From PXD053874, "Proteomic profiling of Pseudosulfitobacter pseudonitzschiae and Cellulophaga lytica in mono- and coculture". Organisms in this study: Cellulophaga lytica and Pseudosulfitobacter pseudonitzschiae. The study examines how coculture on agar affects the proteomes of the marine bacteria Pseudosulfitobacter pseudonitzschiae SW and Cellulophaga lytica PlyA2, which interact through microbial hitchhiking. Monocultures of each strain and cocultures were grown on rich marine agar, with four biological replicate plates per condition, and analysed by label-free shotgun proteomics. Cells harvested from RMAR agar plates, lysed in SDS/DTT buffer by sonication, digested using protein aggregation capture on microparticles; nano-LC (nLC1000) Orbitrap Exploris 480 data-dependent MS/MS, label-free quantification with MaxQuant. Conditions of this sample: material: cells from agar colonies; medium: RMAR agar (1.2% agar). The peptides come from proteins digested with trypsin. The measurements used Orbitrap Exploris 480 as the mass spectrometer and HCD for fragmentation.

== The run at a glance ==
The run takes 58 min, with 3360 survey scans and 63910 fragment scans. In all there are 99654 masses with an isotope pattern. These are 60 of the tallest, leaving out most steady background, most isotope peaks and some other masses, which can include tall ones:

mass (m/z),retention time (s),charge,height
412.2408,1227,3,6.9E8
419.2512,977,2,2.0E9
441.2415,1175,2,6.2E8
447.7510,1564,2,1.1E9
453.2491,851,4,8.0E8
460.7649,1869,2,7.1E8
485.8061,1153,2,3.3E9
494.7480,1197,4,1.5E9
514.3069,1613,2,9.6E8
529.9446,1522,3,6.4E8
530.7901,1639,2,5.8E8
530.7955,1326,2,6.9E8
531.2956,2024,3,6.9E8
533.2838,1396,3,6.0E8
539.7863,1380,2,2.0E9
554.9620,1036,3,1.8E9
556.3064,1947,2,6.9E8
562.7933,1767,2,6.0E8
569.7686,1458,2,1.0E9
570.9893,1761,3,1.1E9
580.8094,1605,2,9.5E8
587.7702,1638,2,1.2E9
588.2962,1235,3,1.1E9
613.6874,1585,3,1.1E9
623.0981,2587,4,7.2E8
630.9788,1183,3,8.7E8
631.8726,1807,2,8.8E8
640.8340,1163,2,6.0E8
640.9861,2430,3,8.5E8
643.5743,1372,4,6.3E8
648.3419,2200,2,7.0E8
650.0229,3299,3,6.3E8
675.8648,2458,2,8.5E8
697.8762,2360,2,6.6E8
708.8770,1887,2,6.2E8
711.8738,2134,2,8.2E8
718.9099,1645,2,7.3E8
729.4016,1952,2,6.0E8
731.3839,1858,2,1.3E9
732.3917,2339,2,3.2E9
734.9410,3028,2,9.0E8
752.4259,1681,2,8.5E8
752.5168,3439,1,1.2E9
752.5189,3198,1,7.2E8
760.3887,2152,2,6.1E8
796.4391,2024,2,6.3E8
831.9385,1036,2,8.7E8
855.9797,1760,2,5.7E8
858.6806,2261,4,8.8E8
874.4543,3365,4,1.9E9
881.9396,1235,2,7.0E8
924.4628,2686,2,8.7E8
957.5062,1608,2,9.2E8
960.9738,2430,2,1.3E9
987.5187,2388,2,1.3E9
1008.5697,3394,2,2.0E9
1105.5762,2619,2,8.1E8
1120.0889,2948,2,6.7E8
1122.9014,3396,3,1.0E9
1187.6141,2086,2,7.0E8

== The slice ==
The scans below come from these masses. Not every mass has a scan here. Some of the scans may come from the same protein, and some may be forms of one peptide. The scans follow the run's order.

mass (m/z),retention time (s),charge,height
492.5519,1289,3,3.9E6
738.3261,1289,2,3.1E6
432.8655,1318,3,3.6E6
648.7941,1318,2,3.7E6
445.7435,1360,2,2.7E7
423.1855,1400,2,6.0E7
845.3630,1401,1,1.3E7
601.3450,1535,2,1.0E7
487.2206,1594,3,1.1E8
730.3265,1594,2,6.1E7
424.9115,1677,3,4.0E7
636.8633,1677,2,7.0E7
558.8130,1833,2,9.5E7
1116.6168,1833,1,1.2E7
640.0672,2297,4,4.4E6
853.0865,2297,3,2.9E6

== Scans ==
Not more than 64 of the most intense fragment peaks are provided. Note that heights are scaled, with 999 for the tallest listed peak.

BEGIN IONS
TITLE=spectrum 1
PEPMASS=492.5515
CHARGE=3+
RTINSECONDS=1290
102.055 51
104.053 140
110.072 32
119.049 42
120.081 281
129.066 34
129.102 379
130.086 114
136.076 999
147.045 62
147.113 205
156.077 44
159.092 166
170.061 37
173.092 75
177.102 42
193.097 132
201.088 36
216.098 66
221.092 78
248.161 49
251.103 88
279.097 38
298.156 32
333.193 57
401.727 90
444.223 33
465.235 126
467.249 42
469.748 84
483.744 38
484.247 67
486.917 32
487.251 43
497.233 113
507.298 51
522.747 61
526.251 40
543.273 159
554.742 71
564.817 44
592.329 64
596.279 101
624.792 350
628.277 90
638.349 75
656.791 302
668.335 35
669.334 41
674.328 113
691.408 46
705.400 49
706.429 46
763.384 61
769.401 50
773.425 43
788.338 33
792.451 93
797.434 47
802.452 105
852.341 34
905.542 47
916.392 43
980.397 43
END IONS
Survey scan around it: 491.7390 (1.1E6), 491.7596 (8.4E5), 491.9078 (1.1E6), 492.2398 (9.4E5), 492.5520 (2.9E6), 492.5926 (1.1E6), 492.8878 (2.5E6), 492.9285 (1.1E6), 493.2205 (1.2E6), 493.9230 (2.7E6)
Ranking:
1. YGFDGM[Oxidation]RGDQWK, probability 99%
Protein: Glutamine--scyllo-inositol transaminase (Celly_3038, F0RDB3)
Identified fragments: 147.113: y1, 333.193: y2, 497.233: y8++, 554.742: y9++, 628.277: y10++, 656.791: y11++, 221.092: b2, 129.102: y1-H2O, 130.086: y1-NH3, 444.223: y3-NH3, 465.235: y8-CH4SO++, 522.747: y9-CH4SO++, 596.279: y10-CH4SO++, 624.792: y11-CH4SO++, 193.097: a2, 104.053: M immonium, 120.081: F immonium, 136.076: Y immonium, 159.092: W immonium

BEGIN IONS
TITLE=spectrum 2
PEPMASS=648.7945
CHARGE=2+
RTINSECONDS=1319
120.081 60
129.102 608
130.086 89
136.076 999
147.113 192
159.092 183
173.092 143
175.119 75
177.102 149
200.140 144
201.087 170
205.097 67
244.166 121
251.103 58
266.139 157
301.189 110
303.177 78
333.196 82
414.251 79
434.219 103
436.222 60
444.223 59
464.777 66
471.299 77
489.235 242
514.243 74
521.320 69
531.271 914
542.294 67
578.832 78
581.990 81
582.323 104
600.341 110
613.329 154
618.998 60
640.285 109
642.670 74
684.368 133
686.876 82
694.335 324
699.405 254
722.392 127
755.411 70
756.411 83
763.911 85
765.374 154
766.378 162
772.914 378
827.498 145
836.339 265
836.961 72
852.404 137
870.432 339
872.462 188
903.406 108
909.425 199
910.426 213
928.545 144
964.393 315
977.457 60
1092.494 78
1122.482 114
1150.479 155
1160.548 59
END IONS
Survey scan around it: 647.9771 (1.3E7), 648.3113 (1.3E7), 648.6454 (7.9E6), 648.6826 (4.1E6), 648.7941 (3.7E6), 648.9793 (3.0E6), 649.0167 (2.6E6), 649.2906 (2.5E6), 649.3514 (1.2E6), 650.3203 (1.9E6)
Ranking:
1. GFDGMRGDQWK, probability 99%
Protein: Glutamine--scyllo-inositol transaminase (Celly_3038, F0RDB3)
Identified fragments: 147.113: y1, 333.196: y2, 977.457: y8, 489.235: y8++, 1092.494: y9, 205.097: b2, 836.339: b8, 964.393: b9, 1150.479: b10, 129.102: y1-H2O, 130.086: y1-NH3, 444.223: y3-NH3, 903.406: y7-NH3, 177.102: a2, 1122.482: a10, 640.285: p-NH3++, 120.081: F immonium, 159.092: W immonium

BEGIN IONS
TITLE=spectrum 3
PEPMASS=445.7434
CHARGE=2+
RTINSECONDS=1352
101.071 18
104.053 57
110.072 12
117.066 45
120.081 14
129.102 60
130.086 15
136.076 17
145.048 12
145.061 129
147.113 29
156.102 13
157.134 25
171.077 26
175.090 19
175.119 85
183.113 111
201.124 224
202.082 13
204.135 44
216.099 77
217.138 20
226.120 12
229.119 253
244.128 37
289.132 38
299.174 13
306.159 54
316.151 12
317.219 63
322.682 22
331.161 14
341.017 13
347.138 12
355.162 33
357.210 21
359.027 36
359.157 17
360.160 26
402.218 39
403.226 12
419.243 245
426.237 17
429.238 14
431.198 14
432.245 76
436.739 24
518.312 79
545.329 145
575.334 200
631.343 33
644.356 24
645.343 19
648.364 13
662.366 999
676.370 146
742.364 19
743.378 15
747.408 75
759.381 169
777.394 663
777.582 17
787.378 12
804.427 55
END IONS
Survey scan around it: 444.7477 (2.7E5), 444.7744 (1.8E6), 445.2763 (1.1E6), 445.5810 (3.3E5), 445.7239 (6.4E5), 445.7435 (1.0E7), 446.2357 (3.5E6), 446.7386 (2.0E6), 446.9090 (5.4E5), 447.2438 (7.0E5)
Ranking:
1. LDSGVLMR, probability 99%
Protein: Glutamine--scyllo-inositol transaminase (Celly_3038, F0RDB3)
Identified fragments: 175.119: y1, 306.159: y2, 419.243: y3, 518.312: y4, 575.334: y5, 662.366: y6, 777.394: y7, 229.119: b2, 316.151: b3, 289.132: y2-NH3, 402.218: y3-NH3, 644.356: y6-H2O, 645.343: y6-NH3, 322.682: y6-H2O++, 759.381: y7-H2O, 355.162: b4-H2O, 201.124: a2, 436.739: p-H2O++, 117.066: internal-SG-CO, 145.061: internal-SG, 226.120: internal-SGV-H2O, 244.128: internal-SGV, 359.157: internal-DSGV, 104.053: M immonium

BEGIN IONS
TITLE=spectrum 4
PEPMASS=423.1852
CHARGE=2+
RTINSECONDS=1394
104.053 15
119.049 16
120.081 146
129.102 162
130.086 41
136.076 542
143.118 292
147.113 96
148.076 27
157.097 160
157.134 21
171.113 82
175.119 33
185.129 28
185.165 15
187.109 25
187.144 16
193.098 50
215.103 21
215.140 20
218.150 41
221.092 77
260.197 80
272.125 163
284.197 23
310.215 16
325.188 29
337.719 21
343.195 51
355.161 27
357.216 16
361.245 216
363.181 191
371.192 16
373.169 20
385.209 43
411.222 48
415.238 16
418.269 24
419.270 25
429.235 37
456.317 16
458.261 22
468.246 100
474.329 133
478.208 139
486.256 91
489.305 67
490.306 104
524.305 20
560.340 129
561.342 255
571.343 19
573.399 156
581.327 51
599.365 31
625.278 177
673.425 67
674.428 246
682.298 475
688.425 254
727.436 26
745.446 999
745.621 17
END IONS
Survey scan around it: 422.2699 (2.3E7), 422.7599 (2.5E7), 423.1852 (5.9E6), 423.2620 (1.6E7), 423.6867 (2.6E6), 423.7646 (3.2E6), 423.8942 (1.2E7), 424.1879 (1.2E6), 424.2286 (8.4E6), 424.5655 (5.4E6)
Ranking:
1. YGFDGMR, probability 99%
Protein: Glutamine--scyllo-inositol transaminase (Celly_3038, F0RDB3)
Identified fragments: 175.119: y1, 363.181: y3, 478.208: y4, 625.278: y5, 682.298: y6, 221.092: b2, 193.098: a2, 104.053: M immonium, 120.081: F immonium, 136.076: Y immonium
Probably co-isolated: GIIAASLAK (2+, m/z 422.27): 147.113: y1, 171.113: b2, 218.150: y2, 284.197: b3, 418.269: y4, 489.305: y5, 560.340: y6, 673.425: y7

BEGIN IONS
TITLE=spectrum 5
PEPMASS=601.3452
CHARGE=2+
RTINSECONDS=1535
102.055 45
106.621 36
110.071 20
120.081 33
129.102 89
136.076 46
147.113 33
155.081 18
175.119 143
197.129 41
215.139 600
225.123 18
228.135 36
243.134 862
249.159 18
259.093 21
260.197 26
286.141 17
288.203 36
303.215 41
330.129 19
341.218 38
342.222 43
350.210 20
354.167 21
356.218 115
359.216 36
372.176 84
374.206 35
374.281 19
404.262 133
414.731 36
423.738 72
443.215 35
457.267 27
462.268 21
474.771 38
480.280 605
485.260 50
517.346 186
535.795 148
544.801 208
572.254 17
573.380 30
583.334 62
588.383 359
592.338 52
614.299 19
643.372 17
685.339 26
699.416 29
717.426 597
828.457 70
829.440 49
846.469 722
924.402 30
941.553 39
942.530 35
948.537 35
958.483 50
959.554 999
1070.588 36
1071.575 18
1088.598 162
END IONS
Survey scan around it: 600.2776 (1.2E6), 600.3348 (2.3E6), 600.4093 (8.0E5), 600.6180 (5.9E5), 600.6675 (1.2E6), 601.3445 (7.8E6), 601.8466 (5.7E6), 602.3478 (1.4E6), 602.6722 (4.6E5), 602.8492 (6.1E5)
Ranking:
1. LELEEALTKR, probability 99%
Protein: Glutamine--scyllo-inositol transaminase (Celly_3038, F0RDB3)
Identified fragments: 175.119: y1, 303.215: y2, 404.262: y3, 517.346: y4, 588.383: y5, 717.426: y6, 359.216: y6++, 846.469: y7, 423.738: y7++, 959.554: y8, 480.280: y8++, 1088.598: y9, 544.801: y9++, 243.134: b2, 356.218: b3, 485.260: b4, 614.299: b5, 685.339: b6, 699.416: y6-H2O, 350.210: y6-H2O++, 828.457: y7-H2O, 829.440: y7-NH3, 414.731: y7-H2O++, 942.530: y8-NH3, 1070.588: y9-H2O, 1071.575: y9-NH3, 535.795: y9-H2O++, 225.123: b2-H2O, 215.139: a2, 457.267: a4, 592.338: p-H2O++, 259.093: internal-EE, 330.129: internal-EEA, 354.167: internal-ELE-H2O, 372.176: internal-ELE, 443.215: internal-LEEA, 102.055: E immonium

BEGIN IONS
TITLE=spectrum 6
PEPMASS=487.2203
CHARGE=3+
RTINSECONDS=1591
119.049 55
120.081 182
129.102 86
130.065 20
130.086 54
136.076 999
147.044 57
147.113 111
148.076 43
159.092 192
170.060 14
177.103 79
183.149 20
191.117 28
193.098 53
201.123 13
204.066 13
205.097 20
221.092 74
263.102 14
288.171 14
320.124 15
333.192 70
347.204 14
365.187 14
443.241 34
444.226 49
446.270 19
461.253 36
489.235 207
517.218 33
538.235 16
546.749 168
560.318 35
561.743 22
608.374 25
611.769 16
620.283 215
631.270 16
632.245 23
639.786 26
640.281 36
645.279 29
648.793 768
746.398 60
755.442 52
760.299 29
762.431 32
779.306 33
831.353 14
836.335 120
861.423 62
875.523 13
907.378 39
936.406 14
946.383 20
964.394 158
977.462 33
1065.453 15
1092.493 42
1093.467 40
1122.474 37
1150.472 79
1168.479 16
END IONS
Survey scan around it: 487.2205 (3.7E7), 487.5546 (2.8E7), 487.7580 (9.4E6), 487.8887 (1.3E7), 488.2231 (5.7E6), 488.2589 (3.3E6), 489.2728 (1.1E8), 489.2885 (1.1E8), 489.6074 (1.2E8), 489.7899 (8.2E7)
Against scan 1, the neutral mass is about 15.99 Da lighter. Recurring here: that scan's b2, y1 and y2. Moved by the same mass, divided by the ion's charge: that scan's y8++ to 489.235, y9++ to 546.749, y10++ to 620.283, y11++ to 648.793.
Ranking:
1. YGFDGMRGDQWK, probability 99%
Protein: Glutamine--scyllo-inositol transaminase (Celly_3038, F0RDB3)
Identified fragments: 147.113: y1, 333.192: y2, 461.253: y3, 977.462: y8, 489.235: y8++, 1092.493: y9, 546.749: y9++, 620.283: y10++, 648.793: y11++, 221.092: b2, 129.102: y1-H2O, 130.086: y1-NH3, 443.241: y3-H2O, 444.226: y3-NH3, 538.235: y9-NH3++, 611.769: y10-NH3++, 639.786: y11-H2O++, 640.281: y11-NH3++, 193.098: a2, 177.103: internal-GF-CO, 205.097: internal-GF, 263.102: internal-FD, 320.124: internal-GFD, 120.081: F immonium, 136.076: Y immonium, 159.092: W immonium

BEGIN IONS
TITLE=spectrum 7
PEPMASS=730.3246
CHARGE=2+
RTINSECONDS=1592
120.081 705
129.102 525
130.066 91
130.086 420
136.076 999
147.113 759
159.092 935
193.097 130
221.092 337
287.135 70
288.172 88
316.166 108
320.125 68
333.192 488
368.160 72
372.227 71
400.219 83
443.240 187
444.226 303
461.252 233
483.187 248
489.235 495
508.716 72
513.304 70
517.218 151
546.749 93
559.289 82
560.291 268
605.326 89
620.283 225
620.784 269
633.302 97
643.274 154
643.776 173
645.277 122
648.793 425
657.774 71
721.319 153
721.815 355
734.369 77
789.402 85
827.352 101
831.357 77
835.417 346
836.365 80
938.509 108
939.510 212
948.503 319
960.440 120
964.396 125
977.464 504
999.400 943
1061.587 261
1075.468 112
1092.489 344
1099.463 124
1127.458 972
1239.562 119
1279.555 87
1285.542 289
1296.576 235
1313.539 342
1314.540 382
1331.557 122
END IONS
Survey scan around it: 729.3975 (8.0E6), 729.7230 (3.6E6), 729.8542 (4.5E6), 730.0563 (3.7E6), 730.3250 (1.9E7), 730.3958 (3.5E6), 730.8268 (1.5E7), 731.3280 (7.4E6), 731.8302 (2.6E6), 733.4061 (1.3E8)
The same neutral mass as scan 6, in a different charge state and at about the same time. Recurring here: scan 6's y2, y3, y8, y8++, y9, y9++, y10++ and y11++.
Ranking:
1. YGFDGMRGDQWK, probability 99%
Protein: Glutamine--scyllo-inositol transaminase (Celly_3038, F0RDB3)
Identified fragments: 147.113: y1, 333.192: y2, 461.252: y3, 633.302: y5, 789.402: y6, 977.464: y8, 489.235: y8++, 1092.489: y9, 546.749: y9++, 1239.562: y10, 620.283: y10++, 1296.576: y11, 648.793: y11++, 221.092: b2, 368.160: b3, 483.187: b4, 827.352: b7, 999.400: b9, 1127.458: b10, 1313.539: b11, 129.102: y1-H2O, 130.086: y1-NH3, 316.166: y2-NH3, 443.240: y3-H2O, 444.226: y3-NH3, 960.440: y8-NH3, 1075.468: y9-NH3, 1279.555: y11-NH3, 193.097: a2, 1099.463: a10, 1285.542: a11, 721.319: p-H2O++, 721.815: p-NH3++, 320.125: internal-GFD, 120.081: F immonium, 136.076: Y immonium, 159.092: W immonium, 620.784: y10++ M+1, 1314.540: b11 M+1
Probably co-isolated: ASAGLLITEGSQVSK (2+, m/z 730.90): 287.135: b4, 400.219: b5, 513.304: b6, 605.326: y6, 734.369: y7, 835.417: y8, 948.503: y9, 1061.587: y10

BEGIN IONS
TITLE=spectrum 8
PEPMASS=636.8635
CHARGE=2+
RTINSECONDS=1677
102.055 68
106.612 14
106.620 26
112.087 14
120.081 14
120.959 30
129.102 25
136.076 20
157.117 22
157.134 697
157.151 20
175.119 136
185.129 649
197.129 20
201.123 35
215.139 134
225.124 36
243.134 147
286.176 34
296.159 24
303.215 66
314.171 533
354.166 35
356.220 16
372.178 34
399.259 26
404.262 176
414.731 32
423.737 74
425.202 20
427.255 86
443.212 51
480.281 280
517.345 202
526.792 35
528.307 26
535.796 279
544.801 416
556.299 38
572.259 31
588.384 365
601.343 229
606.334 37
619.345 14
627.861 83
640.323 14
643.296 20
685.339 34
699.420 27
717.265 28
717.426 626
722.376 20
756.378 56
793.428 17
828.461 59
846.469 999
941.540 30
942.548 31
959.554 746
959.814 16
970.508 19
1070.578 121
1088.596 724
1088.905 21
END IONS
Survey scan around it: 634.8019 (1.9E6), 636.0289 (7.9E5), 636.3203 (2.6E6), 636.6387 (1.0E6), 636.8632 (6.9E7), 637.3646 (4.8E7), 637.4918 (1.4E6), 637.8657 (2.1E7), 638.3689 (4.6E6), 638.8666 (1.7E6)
Against scan 5, this peptide measures about 71.04 Da heavier. Shared peaks include scan 5's y5, y6, y7, y7++, y8, y8++, y9 and y9++. Moved by the same mass: scan 5's b2 to 314.171 (b3 here), b3 to 427.255 (b4 here), b4 to 556.299 (b5 here), b5 to 685.339 (b6 here), b6 to 756.378 (b7 here).
Ranking:
1. ALELEEALTKR, probability 99%
Protein: Glutamine--scyllo-inositol transaminase (Celly_3038, F0RDB3)
Identified fragments: 175.119: y1, 303.215: y2, 404.262: y3, 517.345: y4, 588.384: y5, 717.426: y6, 846.469: y7, 423.737: y7++, 959.554: y8, 480.281: y8++, 1088.596: y9, 544.801: y9++, 601.343: y10++, 185.129: b2, 314.171: b3, 427.255: b4, 556.299: b5, 685.339: b6, 756.378: b7, 970.508: b9, 699.420: y6-H2O, 828.461: y7-H2O, 414.731: y7-H2O++, 941.540: y8-H2O, 1070.578: y9-H2O, 535.796: y9-H2O++, 296.159: b3-H2O, 157.134: a2, 286.176: a3, 399.259: a4, 528.307: a5, 627.861: p-H2O++, 197.129: internal-LT-H2O, 215.139: internal-LT, 225.124: internal-LE-H2O, 243.134: internal-LE, 354.166: internal-ELE-H2O, 356.220: internal-LEL, 372.178: internal-ELE, 443.212: internal-LEEA, 102.055: E immonium, 112.087: R-NH3 immonium, 942.548: y8-H2O M+1

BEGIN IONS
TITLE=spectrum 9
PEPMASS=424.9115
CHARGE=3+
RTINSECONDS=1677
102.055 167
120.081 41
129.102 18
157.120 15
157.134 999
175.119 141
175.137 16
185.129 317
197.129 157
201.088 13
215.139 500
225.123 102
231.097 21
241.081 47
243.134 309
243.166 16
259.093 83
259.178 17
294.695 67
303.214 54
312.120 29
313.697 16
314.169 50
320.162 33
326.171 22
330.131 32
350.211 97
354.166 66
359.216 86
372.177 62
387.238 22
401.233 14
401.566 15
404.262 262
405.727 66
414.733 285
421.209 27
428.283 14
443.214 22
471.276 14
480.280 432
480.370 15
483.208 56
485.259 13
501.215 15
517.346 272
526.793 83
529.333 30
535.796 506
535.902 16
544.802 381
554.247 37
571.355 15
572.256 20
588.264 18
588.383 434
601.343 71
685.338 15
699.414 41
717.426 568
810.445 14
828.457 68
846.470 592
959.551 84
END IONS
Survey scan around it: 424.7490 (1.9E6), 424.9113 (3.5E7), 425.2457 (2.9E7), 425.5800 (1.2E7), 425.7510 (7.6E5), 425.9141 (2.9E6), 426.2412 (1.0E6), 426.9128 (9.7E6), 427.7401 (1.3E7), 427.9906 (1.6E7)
Same neutral mass as scan 8, at another charge and at about the same time. Shared peaks include that scan's y4, y5, y6, y7, y8, y8++, y9++ and y10++.
Ranking:
1. ALELEEALTKR, probability 99%
Protein: Glutamine--scyllo-inositol transaminase (Celly_3038, F0RDB3)
Identified fragments: 175.119: y1, 303.214: y2, 404.262: y3, 517.346: y4, 259.178: y4++, 588.383: y5, 294.695: y5++, 717.426: y6, 359.216: y6++, 846.470: y7, 959.551: y8, 480.280: y8++, 544.802: y9++, 601.343: y10++, 401.233: y10+++, 185.129: b2, 314.169: b3, 685.338: b6, 387.238: y3-NH3, 571.355: y5-NH3, 699.414: y6-H2O, 350.211: y6-H2O++, 828.457: y7-H2O, 414.733: y7-H2O++, 471.276: y8-H2O++, 535.796: y9-H2O++, 157.134: a2, 197.129: internal-LT-H2O, 201.088: internal-EA, 215.139: internal-LT, 225.123: internal-LE-H2O, 231.097: internal-EE-CO, 241.081: internal-EE-H2O, 243.134: internal-LE, 259.093: internal-EE, 312.120: internal-EEA-H2O, 330.131: internal-EEA, 354.166: internal-ELE-H2O, 372.177: internal-ELE, 443.214: internal-LEEA, 485.259: internal-LELE, 102.055: E immonium, 401.566: y10+++ M+1

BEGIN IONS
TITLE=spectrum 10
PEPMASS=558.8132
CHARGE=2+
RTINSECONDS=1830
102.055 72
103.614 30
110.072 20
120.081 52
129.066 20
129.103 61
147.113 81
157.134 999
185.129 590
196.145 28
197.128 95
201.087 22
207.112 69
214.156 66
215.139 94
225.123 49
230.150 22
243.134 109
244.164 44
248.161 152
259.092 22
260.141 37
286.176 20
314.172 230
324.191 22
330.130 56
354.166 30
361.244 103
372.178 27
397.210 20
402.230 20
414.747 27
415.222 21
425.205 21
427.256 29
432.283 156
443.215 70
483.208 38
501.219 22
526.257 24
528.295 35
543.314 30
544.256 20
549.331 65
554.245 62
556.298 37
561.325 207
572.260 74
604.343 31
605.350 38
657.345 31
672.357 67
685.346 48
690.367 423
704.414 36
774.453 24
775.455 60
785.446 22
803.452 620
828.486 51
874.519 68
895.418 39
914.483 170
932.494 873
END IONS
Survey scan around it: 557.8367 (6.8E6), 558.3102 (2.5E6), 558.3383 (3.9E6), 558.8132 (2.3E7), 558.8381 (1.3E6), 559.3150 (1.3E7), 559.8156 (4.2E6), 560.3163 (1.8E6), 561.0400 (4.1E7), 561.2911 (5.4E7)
Against scan 8, the neutral mass is about 156.10 Da lighter. Shared peaks include that scan's b2, b3, b4, b5 and b6. Moved by the same mass: scan 8's y2 to 147.113 (y1 here), y3 to 248.161 (y2 here), y4 to 361.244 (y3 here), y5 to 432.283 (y4 here), y6 to 561.325 (y5 here).
Ranking:
1. ALELEEALTK, probability 99%
Protein: Glutamine--scyllo-inositol transaminase (Celly_3038, F0RDB3)
Identified fragments: 147.113: y1, 248.161: y2, 361.244: y3, 432.283: y4, 561.325: y5, 690.367: y6, 803.452: y7, 402.230: y7++, 932.494: y8, 185.129: b2, 314.172: b3, 427.256: b4, 556.298: b5, 685.346: b6, 129.103: y1-H2O, 230.150: y2-H2O, 543.314: y5-H2O, 672.357: y6-H2O, 785.446: y7-H2O, 914.483: y8-H2O, 157.134: a2, 286.176: a3, 657.345: a6, 197.128: internal-LT-H2O, 201.087: internal-EA, 215.139: internal-LT, 225.123: internal-LE-H2O, 243.134: internal-LE, 259.092: internal-EE, 330.130: internal-EEA, 354.166: internal-ELE-H2O, 372.178: internal-ELE, 415.222: internal-EALT, 443.215: internal-LEEA, 501.219: internal-ELEE, 102.055: E immonium

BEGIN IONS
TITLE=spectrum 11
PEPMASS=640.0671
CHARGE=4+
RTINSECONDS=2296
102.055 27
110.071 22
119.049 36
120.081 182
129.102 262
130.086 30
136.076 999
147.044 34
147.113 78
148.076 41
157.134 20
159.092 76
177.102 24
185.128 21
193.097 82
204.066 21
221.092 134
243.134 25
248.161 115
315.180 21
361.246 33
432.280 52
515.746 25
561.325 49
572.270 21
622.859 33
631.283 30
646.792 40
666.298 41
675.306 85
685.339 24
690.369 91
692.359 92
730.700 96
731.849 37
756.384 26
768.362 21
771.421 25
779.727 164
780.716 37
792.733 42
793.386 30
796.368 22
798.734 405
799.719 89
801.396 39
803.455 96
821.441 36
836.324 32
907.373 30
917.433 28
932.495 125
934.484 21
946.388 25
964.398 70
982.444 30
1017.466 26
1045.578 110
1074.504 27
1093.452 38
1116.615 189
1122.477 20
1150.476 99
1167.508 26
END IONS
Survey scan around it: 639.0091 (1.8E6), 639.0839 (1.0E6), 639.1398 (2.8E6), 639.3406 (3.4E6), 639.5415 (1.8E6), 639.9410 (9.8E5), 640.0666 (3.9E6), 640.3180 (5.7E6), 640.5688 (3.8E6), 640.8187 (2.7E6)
Against scan 10, this peptide measures about 1440.63 Da heavier. Recurring here: scan 10's y1, y2, y3, y4, y5, y6, y7 and y8.
Ranking:
1. YGFDGMRGDQWKALELEEALTK, probability 99%
Protein: Glutamine--scyllo-inositol transaminase (Celly_3038, F0RDB3)
Identified fragments: 147.113: y1, 248.161: y2, 361.246: y3, 432.280: y4, 561.325: y5, 690.369: y6, 803.455: y7, 932.495: y8, 1045.578: y9, 1116.615: y10, 622.859: y11++, 692.359: y18+++, 730.700: y19+++, 779.727: y20+++, 798.734: y21+++, 221.092: b2, 129.102: y1-H2O, 130.086: y1-NH3, 771.421: y13-NH3++, 193.097: a2, 157.134: internal-AL-CO, 185.128: internal-AL, 243.134: internal-LE, 315.180: internal-WK, 102.055: E immonium, 120.081: F immonium, 136.076: Y immonium, 159.092: W immonium

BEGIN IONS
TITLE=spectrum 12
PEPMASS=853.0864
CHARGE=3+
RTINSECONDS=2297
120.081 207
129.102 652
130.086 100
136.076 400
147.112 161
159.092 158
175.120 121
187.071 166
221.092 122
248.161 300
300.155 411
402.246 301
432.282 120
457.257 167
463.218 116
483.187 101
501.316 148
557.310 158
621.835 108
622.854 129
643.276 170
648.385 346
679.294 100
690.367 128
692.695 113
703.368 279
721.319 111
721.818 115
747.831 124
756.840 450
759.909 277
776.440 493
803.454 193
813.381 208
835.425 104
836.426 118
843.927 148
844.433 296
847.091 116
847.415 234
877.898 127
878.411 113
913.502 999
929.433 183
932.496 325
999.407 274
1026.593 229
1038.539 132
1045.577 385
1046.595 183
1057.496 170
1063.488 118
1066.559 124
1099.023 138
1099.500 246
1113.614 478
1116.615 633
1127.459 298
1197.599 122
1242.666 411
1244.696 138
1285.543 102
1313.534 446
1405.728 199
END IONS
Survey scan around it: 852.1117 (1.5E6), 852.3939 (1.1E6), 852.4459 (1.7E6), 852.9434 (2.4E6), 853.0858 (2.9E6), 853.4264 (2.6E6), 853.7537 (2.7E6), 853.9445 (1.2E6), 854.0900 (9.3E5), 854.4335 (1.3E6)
Same neutral mass as scan 11, in a different charge state and at about the same time. The peaks in common include scan 11's y2, y4, y6, y7, y8, y9, y10 and y11++.
Ranking:
1. YGFDGMRGDQWKALELEEALTK, probability 99%
Protein: Glutamine--scyllo-inositol transaminase (Celly_3038, F0RDB3)
Identified fragments: 147.112: y1, 248.161: y2, 432.282: y4, 690.367: y6, 803.454: y7, 932.496: y8, 1045.577: y9, 1116.615: y10, 1244.696: y11, 622.854: y11++, 1197.599: y21++, 221.092: b2, 483.187: b4, 999.407: b9, 1127.459: b10, 1313.534: b11, 721.319: b12++, 756.840: b13++, 813.381: b14++, 877.898: b15++, 1063.488: b18++, 129.102: y1-H2O, 130.086: y1-NH3, 747.831: b13-H2O++, 1285.543: a11, 847.091: p-H2O+++, 847.415: p-NH3+++, 120.081: F immonium, 136.076: Y immonium, 159.092: W immonium, 721.818: b12++ M+1
Probably co-isolated: GELYESIHQFVGGLR (2+, m/z 852.94): 175.120: y1, 187.071: b2, 300.155: b3, 402.246: y4, 463.218: b4, 501.316: y5, 648.385: y6, 679.294: b6, 776.440: y7, 913.502: y8, 929.433: b8, 1057.496: b9, 1113.614: y10, 1242.666: y11, 1405.728: y12

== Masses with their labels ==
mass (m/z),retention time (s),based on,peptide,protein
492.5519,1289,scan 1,YGFDGM[Oxidation]RGDQWK,Glutamine--scyllo-inositol transaminase (F0RDB3)
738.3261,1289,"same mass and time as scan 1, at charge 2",YGFDGM[Oxidation]RGDQWK,Glutamine--scyllo-inositol transaminase (F0RDB3)
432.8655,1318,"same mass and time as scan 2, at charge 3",GFDGMRGDQWK,Glutamine--scyllo-inositol transaminase (F0RDB3)
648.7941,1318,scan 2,GFDGMRGDQWK,Glutamine--scyllo-inositol transaminase (F0RDB3)
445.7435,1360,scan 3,LDSGVLMR,Glutamine--scyllo-inositol transaminase (F0RDB3)
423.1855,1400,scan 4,YGFDGMR,Glutamine--scyllo-inositol transaminase (F0RDB3)
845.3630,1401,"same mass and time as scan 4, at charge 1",YGFDGMR,Glutamine--scyllo-inositol transaminase (F0RDB3)
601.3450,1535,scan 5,LELEEALTKR,Glutamine--scyllo-inositol transaminase (F0RDB3)
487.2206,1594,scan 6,YGFDGMRGDQWK,Glutamine--scyllo-inositol transaminase (F0RDB3)
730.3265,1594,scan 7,YGFDGMRGDQWK,Glutamine--scyllo-inositol transaminase (F0RDB3)
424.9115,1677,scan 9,ALELEEALTKR,Glutamine--scyllo-inositol transaminase (F0RDB3)
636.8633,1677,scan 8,ALELEEALTKR,Glutamine--scyllo-inositol transaminase (F0RDB3)
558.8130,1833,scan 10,ALELEEALTK,Glutamine--scyllo-inositol transaminase (F0RDB3)
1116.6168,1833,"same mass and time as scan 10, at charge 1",ALELEEALTK,Glutamine--scyllo-inositol transaminase (F0RDB3)
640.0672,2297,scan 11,YGFDGMRGDQWKALELEEALTK,Glutamine--scyllo-inositol transaminase (F0RDB3)
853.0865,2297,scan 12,YGFDGMRGDQWKALELEEALTK,Glutamine--scyllo-inositol transaminase (F0RDB3)

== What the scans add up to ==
- Scans 1, 2, 3, 4, 5, 6, 7, 8, 9, 10, 11 and 12: 8 peptides of Glutamine--scyllo-inositol transaminase (Celly_3038, F0RDB3). These scans cover residues 19-49 of its 397 residues.